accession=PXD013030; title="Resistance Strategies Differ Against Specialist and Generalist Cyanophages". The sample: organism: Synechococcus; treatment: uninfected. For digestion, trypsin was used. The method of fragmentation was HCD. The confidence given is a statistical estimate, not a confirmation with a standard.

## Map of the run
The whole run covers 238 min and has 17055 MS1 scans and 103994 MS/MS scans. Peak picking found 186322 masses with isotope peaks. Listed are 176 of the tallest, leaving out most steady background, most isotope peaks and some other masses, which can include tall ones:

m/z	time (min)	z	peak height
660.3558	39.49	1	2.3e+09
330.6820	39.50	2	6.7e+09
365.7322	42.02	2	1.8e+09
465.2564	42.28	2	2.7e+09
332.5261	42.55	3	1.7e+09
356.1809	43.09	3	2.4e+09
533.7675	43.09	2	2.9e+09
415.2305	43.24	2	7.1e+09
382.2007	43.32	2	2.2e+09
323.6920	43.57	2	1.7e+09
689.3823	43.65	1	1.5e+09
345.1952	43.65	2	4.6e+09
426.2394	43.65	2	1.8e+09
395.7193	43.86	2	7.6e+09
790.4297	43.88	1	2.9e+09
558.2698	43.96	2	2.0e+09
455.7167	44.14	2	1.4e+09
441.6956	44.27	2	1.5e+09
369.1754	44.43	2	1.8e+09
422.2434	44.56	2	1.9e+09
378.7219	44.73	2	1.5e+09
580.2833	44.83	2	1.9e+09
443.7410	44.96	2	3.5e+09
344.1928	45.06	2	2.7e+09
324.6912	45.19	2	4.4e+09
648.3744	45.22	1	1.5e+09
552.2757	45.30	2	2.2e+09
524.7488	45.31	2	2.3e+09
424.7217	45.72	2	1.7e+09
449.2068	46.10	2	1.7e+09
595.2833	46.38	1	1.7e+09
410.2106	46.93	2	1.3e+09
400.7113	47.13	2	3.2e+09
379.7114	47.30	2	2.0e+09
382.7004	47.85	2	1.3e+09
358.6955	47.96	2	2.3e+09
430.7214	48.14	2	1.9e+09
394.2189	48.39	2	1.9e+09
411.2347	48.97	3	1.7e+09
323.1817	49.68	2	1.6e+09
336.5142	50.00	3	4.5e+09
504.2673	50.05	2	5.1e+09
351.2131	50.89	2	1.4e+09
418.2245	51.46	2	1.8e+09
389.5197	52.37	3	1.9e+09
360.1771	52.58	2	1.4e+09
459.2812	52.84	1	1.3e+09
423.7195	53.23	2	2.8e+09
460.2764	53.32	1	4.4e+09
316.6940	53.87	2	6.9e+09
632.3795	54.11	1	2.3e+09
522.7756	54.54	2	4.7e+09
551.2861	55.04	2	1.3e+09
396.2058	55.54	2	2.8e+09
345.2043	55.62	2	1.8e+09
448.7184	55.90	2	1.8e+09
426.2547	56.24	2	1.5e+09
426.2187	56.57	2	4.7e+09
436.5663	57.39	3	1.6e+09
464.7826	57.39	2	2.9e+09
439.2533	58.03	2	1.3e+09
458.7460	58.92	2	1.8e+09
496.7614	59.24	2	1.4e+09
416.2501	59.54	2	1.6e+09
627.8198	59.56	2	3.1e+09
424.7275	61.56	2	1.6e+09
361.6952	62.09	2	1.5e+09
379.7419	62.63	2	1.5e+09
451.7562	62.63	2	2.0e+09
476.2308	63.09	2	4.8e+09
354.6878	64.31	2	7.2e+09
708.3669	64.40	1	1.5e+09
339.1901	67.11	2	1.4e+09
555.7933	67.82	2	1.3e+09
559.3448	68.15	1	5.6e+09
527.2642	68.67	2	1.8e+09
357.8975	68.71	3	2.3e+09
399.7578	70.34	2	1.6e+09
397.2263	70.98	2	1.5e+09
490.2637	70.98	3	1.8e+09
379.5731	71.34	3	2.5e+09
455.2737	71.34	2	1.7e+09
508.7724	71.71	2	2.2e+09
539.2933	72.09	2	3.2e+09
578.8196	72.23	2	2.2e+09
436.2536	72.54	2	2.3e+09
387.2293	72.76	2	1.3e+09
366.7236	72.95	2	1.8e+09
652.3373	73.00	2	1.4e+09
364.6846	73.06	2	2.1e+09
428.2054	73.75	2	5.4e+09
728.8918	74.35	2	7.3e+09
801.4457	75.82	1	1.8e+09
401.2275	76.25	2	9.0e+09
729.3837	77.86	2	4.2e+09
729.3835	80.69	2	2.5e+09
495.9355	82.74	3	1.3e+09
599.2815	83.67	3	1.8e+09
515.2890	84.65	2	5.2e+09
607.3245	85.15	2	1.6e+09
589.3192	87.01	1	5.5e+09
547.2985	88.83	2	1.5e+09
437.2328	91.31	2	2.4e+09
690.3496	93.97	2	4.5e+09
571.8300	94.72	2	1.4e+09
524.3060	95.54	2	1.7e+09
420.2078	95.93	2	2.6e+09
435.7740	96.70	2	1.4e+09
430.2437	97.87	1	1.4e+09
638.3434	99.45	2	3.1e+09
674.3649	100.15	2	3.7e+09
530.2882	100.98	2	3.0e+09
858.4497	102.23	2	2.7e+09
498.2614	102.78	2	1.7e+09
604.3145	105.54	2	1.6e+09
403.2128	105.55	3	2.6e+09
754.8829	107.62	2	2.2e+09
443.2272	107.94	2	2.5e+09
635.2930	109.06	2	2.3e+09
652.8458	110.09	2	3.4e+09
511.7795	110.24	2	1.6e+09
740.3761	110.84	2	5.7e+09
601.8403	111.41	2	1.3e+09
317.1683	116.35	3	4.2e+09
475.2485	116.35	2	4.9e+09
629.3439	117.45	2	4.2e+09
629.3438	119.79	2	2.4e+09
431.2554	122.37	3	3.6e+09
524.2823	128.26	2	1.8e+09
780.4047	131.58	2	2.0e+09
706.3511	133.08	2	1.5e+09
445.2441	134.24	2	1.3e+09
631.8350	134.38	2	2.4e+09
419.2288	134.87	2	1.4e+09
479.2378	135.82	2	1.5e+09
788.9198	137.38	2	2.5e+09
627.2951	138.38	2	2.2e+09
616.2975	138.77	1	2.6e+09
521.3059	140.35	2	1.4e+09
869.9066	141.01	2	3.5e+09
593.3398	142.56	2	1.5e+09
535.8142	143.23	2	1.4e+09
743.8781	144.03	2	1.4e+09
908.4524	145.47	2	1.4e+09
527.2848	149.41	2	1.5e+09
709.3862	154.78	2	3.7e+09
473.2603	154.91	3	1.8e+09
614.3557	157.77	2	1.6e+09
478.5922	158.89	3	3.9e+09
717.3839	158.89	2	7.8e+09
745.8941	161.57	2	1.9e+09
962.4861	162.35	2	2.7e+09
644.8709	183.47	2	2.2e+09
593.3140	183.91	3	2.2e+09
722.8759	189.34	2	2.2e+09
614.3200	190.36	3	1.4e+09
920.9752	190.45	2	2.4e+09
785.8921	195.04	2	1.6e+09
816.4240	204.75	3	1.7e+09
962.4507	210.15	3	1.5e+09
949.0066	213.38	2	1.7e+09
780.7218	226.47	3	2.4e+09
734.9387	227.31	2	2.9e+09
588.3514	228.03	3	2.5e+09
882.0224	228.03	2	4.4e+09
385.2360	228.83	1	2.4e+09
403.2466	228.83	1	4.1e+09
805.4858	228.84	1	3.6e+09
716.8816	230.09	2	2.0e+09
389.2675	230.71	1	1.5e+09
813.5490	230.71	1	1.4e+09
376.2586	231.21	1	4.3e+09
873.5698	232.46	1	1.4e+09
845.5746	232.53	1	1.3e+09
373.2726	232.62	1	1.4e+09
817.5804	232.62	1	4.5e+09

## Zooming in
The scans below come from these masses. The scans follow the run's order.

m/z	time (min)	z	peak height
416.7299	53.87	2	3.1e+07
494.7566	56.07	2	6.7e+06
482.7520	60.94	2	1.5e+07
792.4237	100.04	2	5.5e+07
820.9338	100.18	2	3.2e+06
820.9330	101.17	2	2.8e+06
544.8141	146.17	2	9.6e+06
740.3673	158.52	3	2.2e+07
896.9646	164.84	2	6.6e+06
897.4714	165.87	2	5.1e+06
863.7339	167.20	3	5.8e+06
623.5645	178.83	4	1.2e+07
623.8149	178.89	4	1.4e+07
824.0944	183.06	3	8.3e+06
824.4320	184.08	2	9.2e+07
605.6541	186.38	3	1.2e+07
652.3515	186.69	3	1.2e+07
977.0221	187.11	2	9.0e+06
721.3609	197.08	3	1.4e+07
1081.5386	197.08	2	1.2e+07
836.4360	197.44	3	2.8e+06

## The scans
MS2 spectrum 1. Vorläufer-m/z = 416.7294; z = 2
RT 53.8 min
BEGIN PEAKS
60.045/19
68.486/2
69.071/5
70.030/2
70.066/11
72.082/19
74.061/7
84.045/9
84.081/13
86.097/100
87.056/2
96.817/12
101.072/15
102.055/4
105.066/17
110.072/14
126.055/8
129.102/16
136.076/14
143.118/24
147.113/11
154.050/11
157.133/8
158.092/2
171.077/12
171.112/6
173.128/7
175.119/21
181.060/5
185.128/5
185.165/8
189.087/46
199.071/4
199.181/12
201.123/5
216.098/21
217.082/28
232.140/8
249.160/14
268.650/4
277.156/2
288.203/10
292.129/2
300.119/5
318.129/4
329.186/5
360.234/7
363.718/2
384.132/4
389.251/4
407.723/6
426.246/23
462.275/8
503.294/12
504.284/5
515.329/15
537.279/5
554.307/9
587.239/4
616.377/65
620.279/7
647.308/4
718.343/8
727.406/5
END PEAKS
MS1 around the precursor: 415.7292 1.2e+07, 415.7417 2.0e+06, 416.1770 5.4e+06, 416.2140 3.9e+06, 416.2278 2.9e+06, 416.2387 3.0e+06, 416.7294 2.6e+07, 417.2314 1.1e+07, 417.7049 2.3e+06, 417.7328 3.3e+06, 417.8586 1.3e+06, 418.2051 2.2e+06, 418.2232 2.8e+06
Ranked matches:
1. SETVQIR, very low, 30%
Assigned peaks: y1 = 175.12 | y2 = 288.20 | y4 = 515.33 | y5 = 616.38 | b2 = 217.08 | b3 = 318.13 | y1-17 = 158.09 | y6-18 = 727.41 | b2-18 = 199.07 | b3-18 = 300.12 | a1 = 60.05 | a2 = 189.09 | prec-18^2 = 407.72 | TV-28 internal = 173.13 | TV internal = 201.12 | imm. V = 72.08 | imm. T = 74.06 | imm. E-18 = 84.05 | imm. L/I = 86.10 | imm. Q = 101.07 | imm. E = 102.06

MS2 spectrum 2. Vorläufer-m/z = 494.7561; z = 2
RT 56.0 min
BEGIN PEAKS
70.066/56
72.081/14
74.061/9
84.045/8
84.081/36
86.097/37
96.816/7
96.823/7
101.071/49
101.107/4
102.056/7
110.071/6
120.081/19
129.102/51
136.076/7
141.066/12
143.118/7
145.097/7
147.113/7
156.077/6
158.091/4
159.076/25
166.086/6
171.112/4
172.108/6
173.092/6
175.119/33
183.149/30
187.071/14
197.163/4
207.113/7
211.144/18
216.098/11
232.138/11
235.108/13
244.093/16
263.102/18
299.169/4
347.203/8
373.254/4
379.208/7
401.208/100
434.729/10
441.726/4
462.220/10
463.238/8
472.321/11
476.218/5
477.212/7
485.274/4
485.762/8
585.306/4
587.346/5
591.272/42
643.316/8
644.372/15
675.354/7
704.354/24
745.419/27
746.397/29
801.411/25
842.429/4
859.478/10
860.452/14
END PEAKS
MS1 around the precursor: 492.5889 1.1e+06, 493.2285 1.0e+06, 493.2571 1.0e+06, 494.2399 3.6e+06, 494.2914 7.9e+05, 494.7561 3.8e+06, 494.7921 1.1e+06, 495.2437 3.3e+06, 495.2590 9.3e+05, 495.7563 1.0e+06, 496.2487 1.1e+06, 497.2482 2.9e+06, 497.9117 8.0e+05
Ranked matches:
1. [+57.0215]-ADTGDVVVR, moderate, 75%
Assigned peaks: y1 = 175.12 | y3 = 373.25 | y4 = 472.32 | y5 = 587.35 | y6 = 644.37 | y7 = 745.42 | y8 = 860.45 | b2 = 244.09 | y1-17 = 158.09 | y8-18 = 842.43 | a1 = 101.07 | a2 = 216.10 | imm. V = 72.08 | imm. T = 74.06

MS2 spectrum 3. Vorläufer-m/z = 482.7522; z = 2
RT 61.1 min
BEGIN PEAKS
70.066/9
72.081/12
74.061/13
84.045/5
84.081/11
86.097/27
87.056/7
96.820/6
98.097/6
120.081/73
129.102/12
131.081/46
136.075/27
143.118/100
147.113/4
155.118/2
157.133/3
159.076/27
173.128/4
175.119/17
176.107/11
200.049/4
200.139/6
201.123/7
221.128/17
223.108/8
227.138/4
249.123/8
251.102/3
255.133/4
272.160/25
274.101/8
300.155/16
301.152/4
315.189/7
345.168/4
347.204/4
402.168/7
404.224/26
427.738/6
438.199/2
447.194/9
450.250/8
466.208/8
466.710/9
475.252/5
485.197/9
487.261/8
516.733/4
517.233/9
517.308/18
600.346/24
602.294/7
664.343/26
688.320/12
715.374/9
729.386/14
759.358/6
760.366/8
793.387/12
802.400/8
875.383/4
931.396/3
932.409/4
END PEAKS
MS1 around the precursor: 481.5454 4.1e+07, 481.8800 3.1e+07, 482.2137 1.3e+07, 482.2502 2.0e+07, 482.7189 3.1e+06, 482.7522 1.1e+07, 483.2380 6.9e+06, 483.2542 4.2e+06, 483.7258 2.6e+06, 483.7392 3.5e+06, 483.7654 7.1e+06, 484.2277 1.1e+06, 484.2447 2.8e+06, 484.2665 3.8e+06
Ranked matches: no confident match

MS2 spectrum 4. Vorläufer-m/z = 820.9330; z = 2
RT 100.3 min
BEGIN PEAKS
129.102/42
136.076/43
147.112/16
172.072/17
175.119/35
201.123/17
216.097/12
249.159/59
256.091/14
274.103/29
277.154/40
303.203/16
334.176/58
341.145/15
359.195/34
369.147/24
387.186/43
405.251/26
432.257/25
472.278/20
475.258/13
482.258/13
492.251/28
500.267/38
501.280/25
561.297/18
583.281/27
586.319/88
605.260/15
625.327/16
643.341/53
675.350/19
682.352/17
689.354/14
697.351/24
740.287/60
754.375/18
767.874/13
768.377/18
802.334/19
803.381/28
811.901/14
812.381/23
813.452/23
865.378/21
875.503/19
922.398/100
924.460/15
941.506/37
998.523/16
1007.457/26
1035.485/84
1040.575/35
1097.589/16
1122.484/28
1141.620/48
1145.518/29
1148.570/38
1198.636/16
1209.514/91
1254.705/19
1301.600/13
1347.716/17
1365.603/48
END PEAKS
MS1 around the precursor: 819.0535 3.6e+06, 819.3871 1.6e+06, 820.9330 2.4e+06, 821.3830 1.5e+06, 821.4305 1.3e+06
Ranked matches: unknown

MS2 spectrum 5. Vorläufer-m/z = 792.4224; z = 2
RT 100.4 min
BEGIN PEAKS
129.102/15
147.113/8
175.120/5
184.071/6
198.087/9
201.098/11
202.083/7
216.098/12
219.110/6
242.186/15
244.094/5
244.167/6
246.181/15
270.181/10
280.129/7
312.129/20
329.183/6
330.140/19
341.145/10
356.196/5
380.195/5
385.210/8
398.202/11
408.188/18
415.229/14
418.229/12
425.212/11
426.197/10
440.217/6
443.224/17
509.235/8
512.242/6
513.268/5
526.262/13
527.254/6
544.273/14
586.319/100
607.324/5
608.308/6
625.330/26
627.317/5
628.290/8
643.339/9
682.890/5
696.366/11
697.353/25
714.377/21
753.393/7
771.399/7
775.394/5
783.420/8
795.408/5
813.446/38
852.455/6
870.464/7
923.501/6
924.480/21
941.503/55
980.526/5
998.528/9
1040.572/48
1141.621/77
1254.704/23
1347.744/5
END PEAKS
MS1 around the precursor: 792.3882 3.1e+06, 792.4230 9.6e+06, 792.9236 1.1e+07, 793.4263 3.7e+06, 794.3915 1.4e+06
Ranked matches:
1. GGSQLTVQVQPAGDVK, very high, 99%
Assigned peaks: y1 = 147.11 | y2 = 246.18 | y4 = 418.23 | y6 = 586.32 | y7 = 714.38 | y8 = 813.45 | y9 = 941.50 | y10 = 1040.57 | y11 = 1141.62 | y12 = 1254.70 | b3 = 202.08 | b4 = 330.14 | b5 = 443.22 | b6 = 544.27 | b7 = 643.34 | b8 = 771.40 | b9 = 870.46 | b10 = 998.53 | y1-18 = 129.10 | y7-18 = 696.37 | y7-17 = 697.35 | y9-18 = 923.50 | y9-17 = 924.48 | b3-18 = 184.07 | b4-18 = 312.13 | b5-18 = 425.21 | b5-17 = 426.20 | b6-18 = 526.26 | b7-18 = 625.33 | b8-18 = 753.39 | b9-18 = 852.46 | a5 = 415.23 | prec-18^2 = 783.42 | SQ-18 internal = 198.09 | SQ internal = 216.10 | AGD internal = 244.09 | SQL internal = 329.18 | PAGD internal = 341.15 | PAGDV internal = 440.22

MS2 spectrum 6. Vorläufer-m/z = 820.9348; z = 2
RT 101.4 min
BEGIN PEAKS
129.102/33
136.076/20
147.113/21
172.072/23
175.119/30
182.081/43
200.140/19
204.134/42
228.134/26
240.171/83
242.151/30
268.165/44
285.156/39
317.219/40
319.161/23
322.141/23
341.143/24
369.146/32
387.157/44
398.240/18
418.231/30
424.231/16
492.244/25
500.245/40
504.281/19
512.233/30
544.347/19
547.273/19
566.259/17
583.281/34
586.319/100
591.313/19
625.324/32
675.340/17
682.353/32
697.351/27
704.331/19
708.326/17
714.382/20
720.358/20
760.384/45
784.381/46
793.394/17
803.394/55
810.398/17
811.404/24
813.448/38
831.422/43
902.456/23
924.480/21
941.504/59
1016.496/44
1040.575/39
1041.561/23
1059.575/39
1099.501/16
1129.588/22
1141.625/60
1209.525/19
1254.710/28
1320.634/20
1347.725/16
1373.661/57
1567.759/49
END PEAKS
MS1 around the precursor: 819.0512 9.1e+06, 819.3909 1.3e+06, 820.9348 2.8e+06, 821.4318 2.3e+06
Relative to scan 5, this peptide measures about 57.02 Da heavier. The peaks in common include that scan's y4, y6, y7, y8, y9, y10, y11 and y12. Moved by the same mass: scan 5's b4 to 387.16, b5 to 500.25.
Ranked matches:
1. [+57.0215]-GGSQLTVQVQPAGDVK, low, 60%
Assigned peaks: y1 = 147.11 | y4 = 418.23 | y6 = 586.32 | y7 = 714.38 | y8 = 813.45 | y9 = 941.50 | y10 = 1040.58 | y11 = 1141.63 | y12 = 1254.71 | b2 = 172.07 | b4 = 387.16 | b5 = 500.25 | y1-18 = 129.10 | y7-17 = 697.35 | y9-17 = 924.48 | b6-18 = 583.28 | b7-18 = 682.35 | b8-17 = 811.40 | PAGD internal = 341.14

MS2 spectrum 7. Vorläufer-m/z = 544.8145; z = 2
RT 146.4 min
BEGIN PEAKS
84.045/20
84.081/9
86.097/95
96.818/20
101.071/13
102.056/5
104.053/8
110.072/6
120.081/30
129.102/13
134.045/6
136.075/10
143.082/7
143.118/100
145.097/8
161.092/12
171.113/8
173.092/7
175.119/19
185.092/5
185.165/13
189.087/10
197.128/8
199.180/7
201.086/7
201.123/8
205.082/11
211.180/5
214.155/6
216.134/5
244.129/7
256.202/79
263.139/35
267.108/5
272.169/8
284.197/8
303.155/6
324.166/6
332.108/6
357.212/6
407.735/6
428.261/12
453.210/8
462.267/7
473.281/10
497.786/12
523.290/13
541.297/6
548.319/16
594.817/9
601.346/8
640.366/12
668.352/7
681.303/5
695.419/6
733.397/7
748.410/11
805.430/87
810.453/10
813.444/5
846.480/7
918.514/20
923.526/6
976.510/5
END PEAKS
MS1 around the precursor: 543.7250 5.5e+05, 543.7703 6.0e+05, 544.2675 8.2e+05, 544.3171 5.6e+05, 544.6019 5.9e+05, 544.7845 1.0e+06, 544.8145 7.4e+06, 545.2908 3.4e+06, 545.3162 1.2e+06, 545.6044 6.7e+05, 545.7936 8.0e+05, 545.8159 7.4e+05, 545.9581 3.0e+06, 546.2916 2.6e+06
Ranked matches:
1. [+57.0215]-LLGFQGLQR, high, 85%
Assigned peaks: y1 = 175.12 | y4 = 473.28 | y5 = 601.35 | y6 = 748.41 | y7 = 805.43 | y8 = 918.51 | b1 = 171.11 | b2 = 284.20 | a1 = 143.12 | a2 = 256.20 | imm. Q-17 = 84.05 | imm. L/I = 86.10 | imm. Q = 101.07 | imm. F = 120.08

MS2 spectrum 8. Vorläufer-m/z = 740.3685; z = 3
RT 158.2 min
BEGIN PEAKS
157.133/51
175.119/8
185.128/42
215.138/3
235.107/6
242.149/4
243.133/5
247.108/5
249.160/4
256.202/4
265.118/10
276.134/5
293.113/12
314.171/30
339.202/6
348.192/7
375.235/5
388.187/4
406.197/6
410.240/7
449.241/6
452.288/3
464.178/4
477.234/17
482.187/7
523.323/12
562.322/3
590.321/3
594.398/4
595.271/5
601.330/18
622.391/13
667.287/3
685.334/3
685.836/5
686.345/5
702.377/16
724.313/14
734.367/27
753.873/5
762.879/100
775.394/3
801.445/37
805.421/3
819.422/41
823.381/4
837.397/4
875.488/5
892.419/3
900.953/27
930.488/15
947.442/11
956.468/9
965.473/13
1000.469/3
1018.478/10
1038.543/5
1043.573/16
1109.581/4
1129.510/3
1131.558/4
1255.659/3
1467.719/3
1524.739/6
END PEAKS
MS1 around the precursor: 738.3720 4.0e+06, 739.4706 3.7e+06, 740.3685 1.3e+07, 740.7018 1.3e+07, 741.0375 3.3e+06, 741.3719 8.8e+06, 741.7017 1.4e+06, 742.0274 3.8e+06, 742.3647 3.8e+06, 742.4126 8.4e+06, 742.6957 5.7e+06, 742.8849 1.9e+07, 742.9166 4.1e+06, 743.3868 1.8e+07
Ranked matches: not identified

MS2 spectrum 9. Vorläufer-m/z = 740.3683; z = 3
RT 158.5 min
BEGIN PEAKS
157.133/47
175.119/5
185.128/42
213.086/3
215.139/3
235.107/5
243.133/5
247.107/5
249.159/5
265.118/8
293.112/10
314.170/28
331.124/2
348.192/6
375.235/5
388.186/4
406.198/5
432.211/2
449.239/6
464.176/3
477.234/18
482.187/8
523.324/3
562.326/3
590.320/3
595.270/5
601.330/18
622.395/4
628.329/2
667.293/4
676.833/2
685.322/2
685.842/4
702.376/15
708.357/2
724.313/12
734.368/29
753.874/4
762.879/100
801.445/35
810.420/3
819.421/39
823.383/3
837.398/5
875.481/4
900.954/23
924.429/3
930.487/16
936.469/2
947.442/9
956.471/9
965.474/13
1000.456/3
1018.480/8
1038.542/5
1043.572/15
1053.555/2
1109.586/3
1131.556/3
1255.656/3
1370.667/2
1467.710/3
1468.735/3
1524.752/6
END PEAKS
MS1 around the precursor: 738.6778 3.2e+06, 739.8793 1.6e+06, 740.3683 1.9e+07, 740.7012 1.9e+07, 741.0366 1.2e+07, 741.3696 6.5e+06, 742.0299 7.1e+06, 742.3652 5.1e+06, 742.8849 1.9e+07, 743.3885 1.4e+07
Ranked matches: no peptide assigned

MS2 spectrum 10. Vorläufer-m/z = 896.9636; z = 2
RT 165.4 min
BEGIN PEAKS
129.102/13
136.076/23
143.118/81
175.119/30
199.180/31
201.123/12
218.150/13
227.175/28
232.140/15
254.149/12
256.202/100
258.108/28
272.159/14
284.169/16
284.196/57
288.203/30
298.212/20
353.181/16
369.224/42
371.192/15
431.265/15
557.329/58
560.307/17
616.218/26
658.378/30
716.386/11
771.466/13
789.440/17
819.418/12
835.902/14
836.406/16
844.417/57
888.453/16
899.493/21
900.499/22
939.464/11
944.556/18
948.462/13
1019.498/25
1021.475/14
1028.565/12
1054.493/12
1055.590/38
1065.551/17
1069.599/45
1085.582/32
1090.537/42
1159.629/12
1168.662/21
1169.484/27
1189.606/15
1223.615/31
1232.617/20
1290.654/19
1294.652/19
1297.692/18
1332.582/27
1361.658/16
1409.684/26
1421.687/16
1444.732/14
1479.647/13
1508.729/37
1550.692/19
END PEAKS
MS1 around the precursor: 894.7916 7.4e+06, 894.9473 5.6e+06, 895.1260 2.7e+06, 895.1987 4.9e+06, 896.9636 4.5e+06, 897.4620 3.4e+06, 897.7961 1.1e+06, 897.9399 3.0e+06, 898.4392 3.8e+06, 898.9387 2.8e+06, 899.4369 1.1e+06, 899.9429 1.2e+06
Ranked matches:
1. YGFGAEVGISTQTLPPR, high, 85%
Assigned peaks: y1 = 175.12 | y3 = 369.22 | y8 = 899.49 | y10 = 1069.60 | y11 = 1168.66 | prec-17^2 = 888.45 | imm. Y = 136.08 | y8 M+1 = 900.50

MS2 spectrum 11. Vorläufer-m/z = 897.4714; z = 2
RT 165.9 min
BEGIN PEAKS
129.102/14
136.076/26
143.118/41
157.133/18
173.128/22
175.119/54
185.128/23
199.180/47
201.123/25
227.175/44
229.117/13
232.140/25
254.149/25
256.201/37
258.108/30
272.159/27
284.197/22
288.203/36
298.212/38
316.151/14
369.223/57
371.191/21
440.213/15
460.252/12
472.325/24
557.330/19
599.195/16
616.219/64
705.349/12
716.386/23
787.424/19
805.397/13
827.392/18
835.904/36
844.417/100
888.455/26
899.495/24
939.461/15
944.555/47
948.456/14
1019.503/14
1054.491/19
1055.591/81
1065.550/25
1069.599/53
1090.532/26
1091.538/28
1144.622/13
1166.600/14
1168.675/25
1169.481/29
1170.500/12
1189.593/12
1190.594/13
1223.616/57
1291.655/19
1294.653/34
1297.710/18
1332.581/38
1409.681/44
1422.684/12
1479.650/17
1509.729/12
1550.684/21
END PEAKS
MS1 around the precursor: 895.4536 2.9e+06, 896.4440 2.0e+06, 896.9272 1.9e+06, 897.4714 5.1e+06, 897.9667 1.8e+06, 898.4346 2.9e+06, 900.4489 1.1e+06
Ranked matches:
1. YGFGAEVGISTQTLPPR at M+1, high, 85%
Assigned peaks: y1 = 175.12 | y3 = 369.22 | y8 = 899.50 | y10 = 1069.60 | y11 = 1168.68 | y12 = 1297.71 | prec-17^2 = 888.46 | imm. Y = 136.08

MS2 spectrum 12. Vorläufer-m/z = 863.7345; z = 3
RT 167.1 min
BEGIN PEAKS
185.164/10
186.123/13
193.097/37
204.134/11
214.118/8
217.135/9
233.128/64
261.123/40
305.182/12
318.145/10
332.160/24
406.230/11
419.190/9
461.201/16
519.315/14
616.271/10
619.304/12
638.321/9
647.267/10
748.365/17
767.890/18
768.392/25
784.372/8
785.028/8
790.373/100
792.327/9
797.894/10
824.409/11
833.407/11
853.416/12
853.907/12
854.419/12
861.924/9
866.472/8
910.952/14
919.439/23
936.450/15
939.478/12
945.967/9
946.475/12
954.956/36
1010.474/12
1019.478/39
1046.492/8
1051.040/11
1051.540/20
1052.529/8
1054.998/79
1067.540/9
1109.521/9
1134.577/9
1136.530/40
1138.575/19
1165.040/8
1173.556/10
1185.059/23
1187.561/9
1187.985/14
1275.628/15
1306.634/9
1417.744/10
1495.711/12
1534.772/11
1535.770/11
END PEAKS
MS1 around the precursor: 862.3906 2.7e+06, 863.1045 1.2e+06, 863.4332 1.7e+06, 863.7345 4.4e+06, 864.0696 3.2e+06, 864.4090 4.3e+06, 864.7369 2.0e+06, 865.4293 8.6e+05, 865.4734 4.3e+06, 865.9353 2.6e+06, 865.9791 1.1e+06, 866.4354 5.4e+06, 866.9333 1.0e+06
Ranked matches:
1. GYPYAEADQVGYHAQSAFDLTTGK, very high, 99%
Assigned peaks: y2 = 204.13 | y3 = 305.18 | y4 = 406.23 | y5 = 519.32 | y9 = 939.48 | y10 = 1067.54 | y11 = 1138.58 | y12 = 1275.63 | y12^2 = 638.32 | y14 = 1495.71 | y14^2 = 748.37 | y15^2 = 797.89 | y16^2 = 861.92 | y17^2 = 919.44 | y18^2 = 954.96 | y19^2 = 1019.48 | y20^2 = 1055.00 | y21^2 = 1136.53 | y22^2 = 1185.06 | y22^3 = 790.37 | b3 = 318.15 | y2-18 = 186.12 | y16-17^2 = 853.42 | y19-18^2 = 1010.47 | y20-17^2 = 1046.49 | a2 = 193.10 | YP-28 internal = 233.13 | YP internal = 261.12 | PYA internal = 332.16 | PYAE internal = 461.20 | PYAEAD internal = 647.27

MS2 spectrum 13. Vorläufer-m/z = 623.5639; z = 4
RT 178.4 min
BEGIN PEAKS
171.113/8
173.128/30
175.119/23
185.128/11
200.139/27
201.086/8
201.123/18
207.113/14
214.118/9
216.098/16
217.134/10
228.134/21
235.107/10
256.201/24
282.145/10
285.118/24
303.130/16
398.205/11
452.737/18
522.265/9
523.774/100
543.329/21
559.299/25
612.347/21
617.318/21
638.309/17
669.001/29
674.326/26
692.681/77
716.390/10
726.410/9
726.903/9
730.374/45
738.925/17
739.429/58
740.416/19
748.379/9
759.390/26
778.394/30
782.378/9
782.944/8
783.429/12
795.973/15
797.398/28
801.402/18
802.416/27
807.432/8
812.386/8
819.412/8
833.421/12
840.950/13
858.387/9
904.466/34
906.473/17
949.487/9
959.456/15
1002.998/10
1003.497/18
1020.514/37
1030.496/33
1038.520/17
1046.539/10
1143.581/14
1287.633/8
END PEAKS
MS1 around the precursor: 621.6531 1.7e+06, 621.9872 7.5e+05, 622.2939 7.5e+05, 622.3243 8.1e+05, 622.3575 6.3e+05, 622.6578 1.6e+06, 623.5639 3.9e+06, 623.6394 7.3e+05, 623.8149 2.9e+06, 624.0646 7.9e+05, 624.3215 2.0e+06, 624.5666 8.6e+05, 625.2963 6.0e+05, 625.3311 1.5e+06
Ranked matches:
1. TGGSIAFTRPLN[+0.9840]GGDPFKDTPWR, high, 90%
Assigned peaks: y1 = 175.12 | y4 = 559.30 | y5 = 674.33 | y6 = 802.42 | y7 = 949.49 | y8 = 1046.54 | y8^2 = 523.77 | y11^2 = 638.31 | y17^2 = 1003.00 | y17^3 = 669.00 | y18^2 = 1038.52 | y18^3 = 692.68 | y19^3 = 730.37 | y20^3 = 759.39 | y21^3 = 778.39 | y22^3 = 797.40 | b3 = 216.10 | b4 = 303.13 | b4-18 = 285.12 | b5-18 = 398.21 | SI-28 internal = 173.13 | IA internal = 185.13 | SI internal = 201.12 | y17^2 M+1 = 1003.50

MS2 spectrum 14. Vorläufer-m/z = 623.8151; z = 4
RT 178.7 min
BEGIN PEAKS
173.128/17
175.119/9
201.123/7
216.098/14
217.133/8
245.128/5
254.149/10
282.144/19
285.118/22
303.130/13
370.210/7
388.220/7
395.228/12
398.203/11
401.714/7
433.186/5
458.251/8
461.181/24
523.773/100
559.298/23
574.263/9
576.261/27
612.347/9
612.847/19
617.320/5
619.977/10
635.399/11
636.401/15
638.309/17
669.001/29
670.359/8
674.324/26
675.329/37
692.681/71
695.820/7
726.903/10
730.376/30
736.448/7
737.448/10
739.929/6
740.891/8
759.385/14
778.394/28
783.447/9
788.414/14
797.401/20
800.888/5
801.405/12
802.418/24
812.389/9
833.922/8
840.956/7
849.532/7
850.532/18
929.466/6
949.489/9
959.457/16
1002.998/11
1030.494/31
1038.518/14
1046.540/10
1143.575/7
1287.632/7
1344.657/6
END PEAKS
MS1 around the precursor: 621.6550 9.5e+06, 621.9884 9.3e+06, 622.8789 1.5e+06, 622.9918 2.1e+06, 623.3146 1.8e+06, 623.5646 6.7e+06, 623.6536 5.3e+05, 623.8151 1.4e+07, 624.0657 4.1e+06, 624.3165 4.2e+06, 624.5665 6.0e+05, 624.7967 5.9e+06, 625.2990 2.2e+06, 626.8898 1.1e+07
Ranked matches:
1. TGGSIAFTRPLN[+0.9840]GGDPFKDTPWR at M+1, high, 90%
Assigned peaks: y1 = 175.12 | y3 = 458.25 | y4 = 559.30 | y5 = 674.32 | y6 = 802.42 | y6^2 = 401.71 | y7 = 949.49 | y8 = 1046.54 | y8^2 = 523.77 | y11^2 = 638.31 | y12^2 = 695.82 | y14^2 = 800.89 | y16^2 = 929.47 | y16^3 = 619.98 | y17^2 = 1003.00 | y17^3 = 669.00 | y18^2 = 1038.52 | y18^3 = 692.68 | y19^3 = 730.38 | y20^3 = 759.39 | y21^3 = 778.39 | y22^3 = 797.40 | b3 = 216.10 | b4 = 303.13 | b4-18 = 285.12 | b5-18 = 398.20 | SI-28 internal = 173.13 | SI internal = 201.12 | PF-28 internal = 217.13 | PF internal = 245.13 | y5 M+1 = 675.33

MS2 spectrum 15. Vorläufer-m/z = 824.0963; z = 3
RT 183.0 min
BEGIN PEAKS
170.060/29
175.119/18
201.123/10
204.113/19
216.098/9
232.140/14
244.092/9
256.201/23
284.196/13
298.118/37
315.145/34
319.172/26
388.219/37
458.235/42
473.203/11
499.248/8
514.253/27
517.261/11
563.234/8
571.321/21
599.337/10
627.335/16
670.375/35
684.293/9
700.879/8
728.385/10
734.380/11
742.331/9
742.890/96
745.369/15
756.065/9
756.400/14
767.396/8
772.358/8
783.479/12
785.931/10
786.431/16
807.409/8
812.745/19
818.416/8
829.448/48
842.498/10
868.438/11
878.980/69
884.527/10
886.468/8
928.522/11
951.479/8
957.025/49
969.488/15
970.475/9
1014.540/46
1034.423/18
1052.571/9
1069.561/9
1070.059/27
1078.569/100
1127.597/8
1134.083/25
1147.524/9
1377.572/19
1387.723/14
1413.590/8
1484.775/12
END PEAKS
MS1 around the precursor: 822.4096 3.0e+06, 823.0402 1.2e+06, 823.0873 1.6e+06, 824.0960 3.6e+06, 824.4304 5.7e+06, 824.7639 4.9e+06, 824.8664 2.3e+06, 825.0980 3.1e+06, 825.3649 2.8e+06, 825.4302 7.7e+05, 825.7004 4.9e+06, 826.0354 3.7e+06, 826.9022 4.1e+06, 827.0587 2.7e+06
Ranked matches:
1. WQQDGVVSGLGLSLRPTELDGSR, high, 90%
Assigned peaks: y1 = 175.12 | y3 = 319.17 | y13^2 = 700.88 | y15^2 = 785.93 | y16^2 = 829.45 | y17^2 = 878.98 | y18^2 = 928.52 | y19^2 = 957.03 | y20^2 = 1014.54 | y21^2 = 1078.57 | b2 = 315.15 | y21-18^2 = 1069.56 | y21-17^2 = 1070.06 | y22-17^2 = 1134.08 | b2-17 = 298.12 | prec-17^3 = 818.42 | LS internal = 201.12 | QD-28 internal = 216.10 | QD internal = 244.09 | LGL internal = 284.20 | y15^2 M+1 = 786.43

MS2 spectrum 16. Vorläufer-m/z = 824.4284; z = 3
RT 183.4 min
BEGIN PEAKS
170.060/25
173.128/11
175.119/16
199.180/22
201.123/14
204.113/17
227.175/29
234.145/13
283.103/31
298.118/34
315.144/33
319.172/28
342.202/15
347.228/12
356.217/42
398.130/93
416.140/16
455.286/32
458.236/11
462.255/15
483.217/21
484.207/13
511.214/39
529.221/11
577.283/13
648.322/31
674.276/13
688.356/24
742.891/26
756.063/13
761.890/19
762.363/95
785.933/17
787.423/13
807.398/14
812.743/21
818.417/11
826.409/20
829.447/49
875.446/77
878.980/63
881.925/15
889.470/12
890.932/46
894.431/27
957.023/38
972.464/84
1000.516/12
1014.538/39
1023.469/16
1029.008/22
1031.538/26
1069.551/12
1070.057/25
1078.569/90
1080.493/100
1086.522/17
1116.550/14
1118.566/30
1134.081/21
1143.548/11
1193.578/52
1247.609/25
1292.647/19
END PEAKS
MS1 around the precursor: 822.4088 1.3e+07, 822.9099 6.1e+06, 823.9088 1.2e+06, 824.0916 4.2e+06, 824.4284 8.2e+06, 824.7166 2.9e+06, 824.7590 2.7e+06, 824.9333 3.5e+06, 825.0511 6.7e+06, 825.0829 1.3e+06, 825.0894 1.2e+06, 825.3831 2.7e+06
Ranked matches:
1. WQQDGVVSGLGLSLRPTELDGSR at M+1, high, 90%
Assigned peaks: y1 = 175.12 | y3 = 319.17 | y15^2 = 785.93 | y16^2 = 829.45 | y17^2 = 878.98 | y19^2 = 957.02 | y20^2 = 1014.54 | y21^2 = 1078.57 | b2 = 315.14 | y21-17^2 = 1070.06 | y22-17^2 = 1134.08 | b2-17 = 298.12 | b17-17^2 = 889.47 | prec-17^3 = 818.42

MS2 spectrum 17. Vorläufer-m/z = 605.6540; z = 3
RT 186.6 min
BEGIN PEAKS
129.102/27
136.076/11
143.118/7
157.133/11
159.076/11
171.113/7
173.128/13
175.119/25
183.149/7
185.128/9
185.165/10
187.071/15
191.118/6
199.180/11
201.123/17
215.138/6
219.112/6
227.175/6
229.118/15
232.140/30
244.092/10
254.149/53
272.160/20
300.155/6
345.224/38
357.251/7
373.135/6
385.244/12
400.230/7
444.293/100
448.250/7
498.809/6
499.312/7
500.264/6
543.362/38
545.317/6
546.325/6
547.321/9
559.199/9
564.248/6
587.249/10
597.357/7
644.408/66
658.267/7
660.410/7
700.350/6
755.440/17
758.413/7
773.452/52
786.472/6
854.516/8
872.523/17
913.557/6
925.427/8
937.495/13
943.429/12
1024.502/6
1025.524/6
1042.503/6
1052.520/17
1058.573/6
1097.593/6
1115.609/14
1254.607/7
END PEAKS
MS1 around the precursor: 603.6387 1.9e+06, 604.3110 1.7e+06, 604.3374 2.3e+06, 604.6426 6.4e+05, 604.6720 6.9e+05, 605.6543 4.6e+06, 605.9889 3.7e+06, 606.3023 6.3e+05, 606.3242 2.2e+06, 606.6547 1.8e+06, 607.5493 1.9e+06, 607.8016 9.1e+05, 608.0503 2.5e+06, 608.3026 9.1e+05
Ranked matches:
1. GTLIDAEGGEVETVVLGR, very high, 99%
Assigned peaks: y1 = 175.12 | y2 = 232.14 | y3 = 345.22 | y4 = 444.29 | y5 = 543.36 | y6 = 644.41 | y7 = 773.45 | y8 = 872.52 | y10 = 1058.57 | y11 = 1115.61 | b2 = 159.08 | b3 = 272.16 | b4 = 385.24 | b7 = 700.35 | b10 = 943.43 | b11 = 1042.50 | y7-18 = 755.44 | y8-18 = 854.52 | y11-18 = 1097.59 | b3-18 = 254.15 | b10-18 = 925.43 | b11-18 = 1024.50 | a4 = 357.25 | LG-28 internal = 143.12 | LG internal = 171.11 | TV-28 internal = 173.13 | DA internal = 187.07 | LI-28 internal = 199.18 | TV internal = 201.12 | TL internal = 215.14 | LI internal = 227.18 | ID internal = 229.12 | EGG internal = 244.09 | IDA internal = 300.16 | DAEG internal = 373.14

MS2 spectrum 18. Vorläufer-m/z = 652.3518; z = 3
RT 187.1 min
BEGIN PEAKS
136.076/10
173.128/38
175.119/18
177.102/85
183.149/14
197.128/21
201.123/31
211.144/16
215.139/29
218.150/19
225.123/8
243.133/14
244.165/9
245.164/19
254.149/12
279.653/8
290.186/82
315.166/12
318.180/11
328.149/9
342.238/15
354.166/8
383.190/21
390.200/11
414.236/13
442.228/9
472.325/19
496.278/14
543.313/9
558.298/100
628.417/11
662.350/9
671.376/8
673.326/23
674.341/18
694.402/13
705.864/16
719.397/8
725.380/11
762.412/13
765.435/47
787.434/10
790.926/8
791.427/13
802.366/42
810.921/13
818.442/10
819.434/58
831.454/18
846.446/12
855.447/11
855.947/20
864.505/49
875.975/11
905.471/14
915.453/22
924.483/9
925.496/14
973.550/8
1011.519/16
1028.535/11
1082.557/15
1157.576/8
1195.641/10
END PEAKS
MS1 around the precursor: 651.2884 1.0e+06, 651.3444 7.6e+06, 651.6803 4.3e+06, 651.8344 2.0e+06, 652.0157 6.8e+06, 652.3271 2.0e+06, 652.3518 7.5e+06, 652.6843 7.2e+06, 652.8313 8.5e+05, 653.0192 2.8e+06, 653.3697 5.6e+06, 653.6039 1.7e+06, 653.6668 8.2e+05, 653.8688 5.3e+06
Ranked matches:
1. SLLSAAPGVELIEDPATNR at M+2, very high, 99%
Assigned peaks: y1 = 175.12 | y5 = 558.30 | y5^2 = 279.65 | y6 = 673.33 | y7 = 802.37 | y8 = 915.45 | y9 = 1028.54 | y10 = 1157.58 | y13^2 = 705.86 | b2 = 201.12 | b6 = 543.31 | b10 = 925.50 | a2 = 173.13 | PGV internal = 254.15 | PGVE internal = 383.19 | PGVEL internal = 496.28

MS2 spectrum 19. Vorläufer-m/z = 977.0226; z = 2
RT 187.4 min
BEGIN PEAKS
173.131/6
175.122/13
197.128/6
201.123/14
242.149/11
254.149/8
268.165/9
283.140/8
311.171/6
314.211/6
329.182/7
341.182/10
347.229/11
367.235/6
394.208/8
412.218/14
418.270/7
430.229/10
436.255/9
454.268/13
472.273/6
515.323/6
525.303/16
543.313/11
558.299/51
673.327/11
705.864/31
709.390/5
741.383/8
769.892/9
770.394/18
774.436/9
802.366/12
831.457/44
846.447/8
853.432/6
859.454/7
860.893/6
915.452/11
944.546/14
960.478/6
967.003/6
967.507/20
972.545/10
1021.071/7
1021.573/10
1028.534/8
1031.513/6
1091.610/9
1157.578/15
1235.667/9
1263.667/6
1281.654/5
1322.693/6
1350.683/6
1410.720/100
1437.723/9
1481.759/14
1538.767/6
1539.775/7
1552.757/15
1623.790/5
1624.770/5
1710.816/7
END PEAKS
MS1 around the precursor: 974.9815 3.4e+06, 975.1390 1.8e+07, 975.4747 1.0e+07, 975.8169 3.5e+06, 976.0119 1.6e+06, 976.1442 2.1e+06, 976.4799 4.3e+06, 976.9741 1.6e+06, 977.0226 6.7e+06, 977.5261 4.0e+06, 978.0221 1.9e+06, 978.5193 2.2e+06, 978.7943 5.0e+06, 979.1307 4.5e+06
Ranked matches:
1. SLLSAAPGVELIEDPATNR, very high, 99%
Assigned peaks: y1 = 175.12 | y5 = 558.30 | y6 = 673.33 | y7 = 802.37 | y8 = 915.45 | y9 = 1028.53 | y10 = 1157.58 | y13 = 1410.72 | y13^2 = 705.86 | y14 = 1481.76 | y14^2 = 741.38 | b2 = 201.12 | b3 = 314.21 | b5 = 472.27 | b6 = 543.31 | b5-18 = 454.27 | b6-18 = 525.30 | a2 = 173.13 | PGV internal = 254.15

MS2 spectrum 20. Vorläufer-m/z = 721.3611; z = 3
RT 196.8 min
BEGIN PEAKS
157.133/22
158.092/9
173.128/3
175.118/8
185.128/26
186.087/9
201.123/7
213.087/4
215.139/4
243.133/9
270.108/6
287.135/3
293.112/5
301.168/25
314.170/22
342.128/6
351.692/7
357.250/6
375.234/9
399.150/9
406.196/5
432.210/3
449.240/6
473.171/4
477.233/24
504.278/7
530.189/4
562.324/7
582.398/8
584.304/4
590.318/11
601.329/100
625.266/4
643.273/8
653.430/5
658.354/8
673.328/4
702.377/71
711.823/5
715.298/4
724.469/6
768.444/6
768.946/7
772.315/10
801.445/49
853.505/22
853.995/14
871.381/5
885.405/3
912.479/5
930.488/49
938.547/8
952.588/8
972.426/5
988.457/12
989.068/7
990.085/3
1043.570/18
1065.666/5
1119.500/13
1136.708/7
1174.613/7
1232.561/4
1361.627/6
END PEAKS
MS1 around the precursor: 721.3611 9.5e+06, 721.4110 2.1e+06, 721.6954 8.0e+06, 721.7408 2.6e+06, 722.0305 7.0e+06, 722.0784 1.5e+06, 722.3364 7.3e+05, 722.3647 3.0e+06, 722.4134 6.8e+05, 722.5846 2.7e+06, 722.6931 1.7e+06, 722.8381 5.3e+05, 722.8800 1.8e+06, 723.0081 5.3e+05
Ranked matches:
1. ALEYIGPDEMLEVTPESIR, very high, 99%
Assigned peaks: y1 = 175.12 | y3 = 375.23 | y4 = 504.28 | y5 = 601.33 | y5^2 = 301.17 | y6 = 702.38 | y6^2 = 351.69 | y7 = 801.45 | y8 = 930.49 | y9 = 1043.57 | y10 = 1174.61 | b2 = 185.13 | b3 = 314.17 | b4 = 477.23 | b5 = 590.32 | b9 = 988.46 | b10 = 1119.50 | b12 = 1361.63 | y1-17 = 158.09 | y5-17 = 584.30 | y8-18 = 912.48 | a2 = 157.13 | a4 = 449.24 | a5 = 562.32 | VT-28 internal = 173.13 | VT internal = 201.12 | PD internal = 213.09 | LE-28 internal = 215.14 | LE internal = 243.13 | GPD internal = 270.11 | EY internal = 293.11 | PDE internal = 342.13 | GPDE internal = 399.15 | LEY internal = 406.20 | PDEM internal = 473.17 | PDEMLE internal = 715.30

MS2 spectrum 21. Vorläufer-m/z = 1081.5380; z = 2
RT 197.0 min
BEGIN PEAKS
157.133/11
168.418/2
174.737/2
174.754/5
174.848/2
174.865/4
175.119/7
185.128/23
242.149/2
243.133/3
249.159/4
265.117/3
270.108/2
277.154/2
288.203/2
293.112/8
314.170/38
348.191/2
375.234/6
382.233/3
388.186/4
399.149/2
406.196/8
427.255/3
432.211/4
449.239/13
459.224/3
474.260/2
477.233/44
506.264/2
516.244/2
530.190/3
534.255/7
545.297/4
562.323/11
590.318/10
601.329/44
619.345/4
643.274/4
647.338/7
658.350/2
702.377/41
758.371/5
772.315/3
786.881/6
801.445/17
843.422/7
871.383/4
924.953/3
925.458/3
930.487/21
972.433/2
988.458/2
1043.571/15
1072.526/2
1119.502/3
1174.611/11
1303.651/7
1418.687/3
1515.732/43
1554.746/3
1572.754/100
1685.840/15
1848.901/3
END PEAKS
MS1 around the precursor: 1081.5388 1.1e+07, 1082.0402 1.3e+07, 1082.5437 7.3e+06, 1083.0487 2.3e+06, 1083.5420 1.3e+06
Same neutral mass as scan 20, at another charge and at about the same time. The peaks in common include scan 20's y1, y3, y5, y6, y7, y8, y9 and y10.
Ranked matches:
1. ALEYIGPDEMLEVTPESIR, very high, 99%
Assigned peaks: y1 = 175.12 | y2 = 288.20 | y3 = 375.23 | y5 = 601.33 | y6 = 702.38 | y7 = 801.45 | y8 = 930.49 | y9 = 1043.57 | y10 = 1174.61 | y11 = 1303.65 | y12 = 1418.69 | y13 = 1515.73 | y13^2 = 758.37 | y14 = 1572.75 | y14^2 = 786.88 | y15 = 1685.84 | y15^2 = 843.42 | y16 = 1848.90 | y16^2 = 924.95 | b2 = 185.13 | b3 = 314.17 | b4 = 477.23 | b5 = 590.32 | b6 = 647.34 | b9 = 988.46 | b10 = 1119.50 | y14-18 = 1554.75 | b4-18 = 459.22 | a2 = 157.13 | a4 = 449.24 | a5 = 562.32 | a6 = 619.35 | prec-18^2 = 1072.53 | LE internal = 243.13 | YI-28 internal = 249.16 | EY-28 internal = 265.12 | GPD internal = 270.11 | YI internal = 277.15 | EY internal = 293.11 | LEY-18 internal = 388.19 | GPDE internal = 399.15 | LEY internal = 406.20 | y16^2 M+1 = 925.46

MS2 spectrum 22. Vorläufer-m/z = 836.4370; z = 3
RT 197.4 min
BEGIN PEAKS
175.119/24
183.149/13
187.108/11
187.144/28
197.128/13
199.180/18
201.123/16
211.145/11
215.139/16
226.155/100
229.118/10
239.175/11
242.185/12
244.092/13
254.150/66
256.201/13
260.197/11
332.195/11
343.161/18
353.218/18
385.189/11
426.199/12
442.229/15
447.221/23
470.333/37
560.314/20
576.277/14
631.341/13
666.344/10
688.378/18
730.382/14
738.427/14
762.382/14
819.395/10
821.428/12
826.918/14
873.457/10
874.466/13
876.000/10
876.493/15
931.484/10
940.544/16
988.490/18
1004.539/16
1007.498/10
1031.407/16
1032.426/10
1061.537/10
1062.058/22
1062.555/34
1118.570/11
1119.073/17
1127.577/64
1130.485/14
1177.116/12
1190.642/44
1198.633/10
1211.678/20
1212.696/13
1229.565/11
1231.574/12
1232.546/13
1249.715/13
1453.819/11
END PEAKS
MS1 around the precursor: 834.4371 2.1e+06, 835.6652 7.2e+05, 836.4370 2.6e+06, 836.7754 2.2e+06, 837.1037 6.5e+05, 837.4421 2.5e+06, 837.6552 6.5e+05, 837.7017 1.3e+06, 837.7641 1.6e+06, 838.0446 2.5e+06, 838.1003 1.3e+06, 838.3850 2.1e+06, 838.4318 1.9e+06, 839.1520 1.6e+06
Ranked matches:
1. [+57.0215]-PVMDEQGQIQIHTENIFPIIK, very low, 35%
Assigned peaks: y2 = 260.20 | y3^2 = 187.14 | y4 = 470.33 | y10 = 1211.68 | y15^2 = 876.00 | y17^2 = 1004.54 | y18^2 = 1062.06 | y19^2 = 1127.58 | y20^2 = 1177.12 | b2 = 254.15 | b3 = 385.19 | y2-18 = 242.19 | y19-18^2 = 1118.57 | y19-17^2 = 1119.07 | a2 = 226.16 | y15^2 M+1 = 876.49 | y18^2 M+1 = 1062.56

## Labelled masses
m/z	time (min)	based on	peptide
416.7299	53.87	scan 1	SETVQIR (only a guess)
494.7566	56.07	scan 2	[+57.0215]-ADTGDVVVR (uncertain)
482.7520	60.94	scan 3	not assigned
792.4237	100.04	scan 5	GGSQLTVQVQPAGDVK
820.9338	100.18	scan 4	not assigned
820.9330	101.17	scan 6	[+57.0215]-GGSQLTVQVQPAGDVK (uncertain)
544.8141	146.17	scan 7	[+57.0215]-LLGFQGLQR
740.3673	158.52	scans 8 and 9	not assigned
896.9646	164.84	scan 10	YGFGAEVGISTQTLPPR
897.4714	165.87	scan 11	YGFGAEVGISTQTLPPR at M+1
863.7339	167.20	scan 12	GYPYAEADQVGYHAQSAFDLTTGK
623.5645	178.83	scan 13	TGGSIAFTRPLN[+0.9840]GGDPFKDTPWR
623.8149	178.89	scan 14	TGGSIAFTRPLN[+0.9840]GGDPFKDTPWR at M+1
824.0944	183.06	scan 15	WQQDGVVSGLGLSLRPTELDGSR
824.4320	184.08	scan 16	WQQDGVVSGLGLSLRPTELDGSR at M+1
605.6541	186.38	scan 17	GTLIDAEGGEVETVVLGR
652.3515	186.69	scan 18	SLLSAAPGVELIEDPATNR at M+2
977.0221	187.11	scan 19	SLLSAAPGVELIEDPATNR
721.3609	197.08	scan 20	ALEYIGPDEMLEVTPESIR
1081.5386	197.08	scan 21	ALEYIGPDEMLEVTPESIR
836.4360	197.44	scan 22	[+57.0215]-PVMDEQGQIQIHTENIFPIIK (only a guess)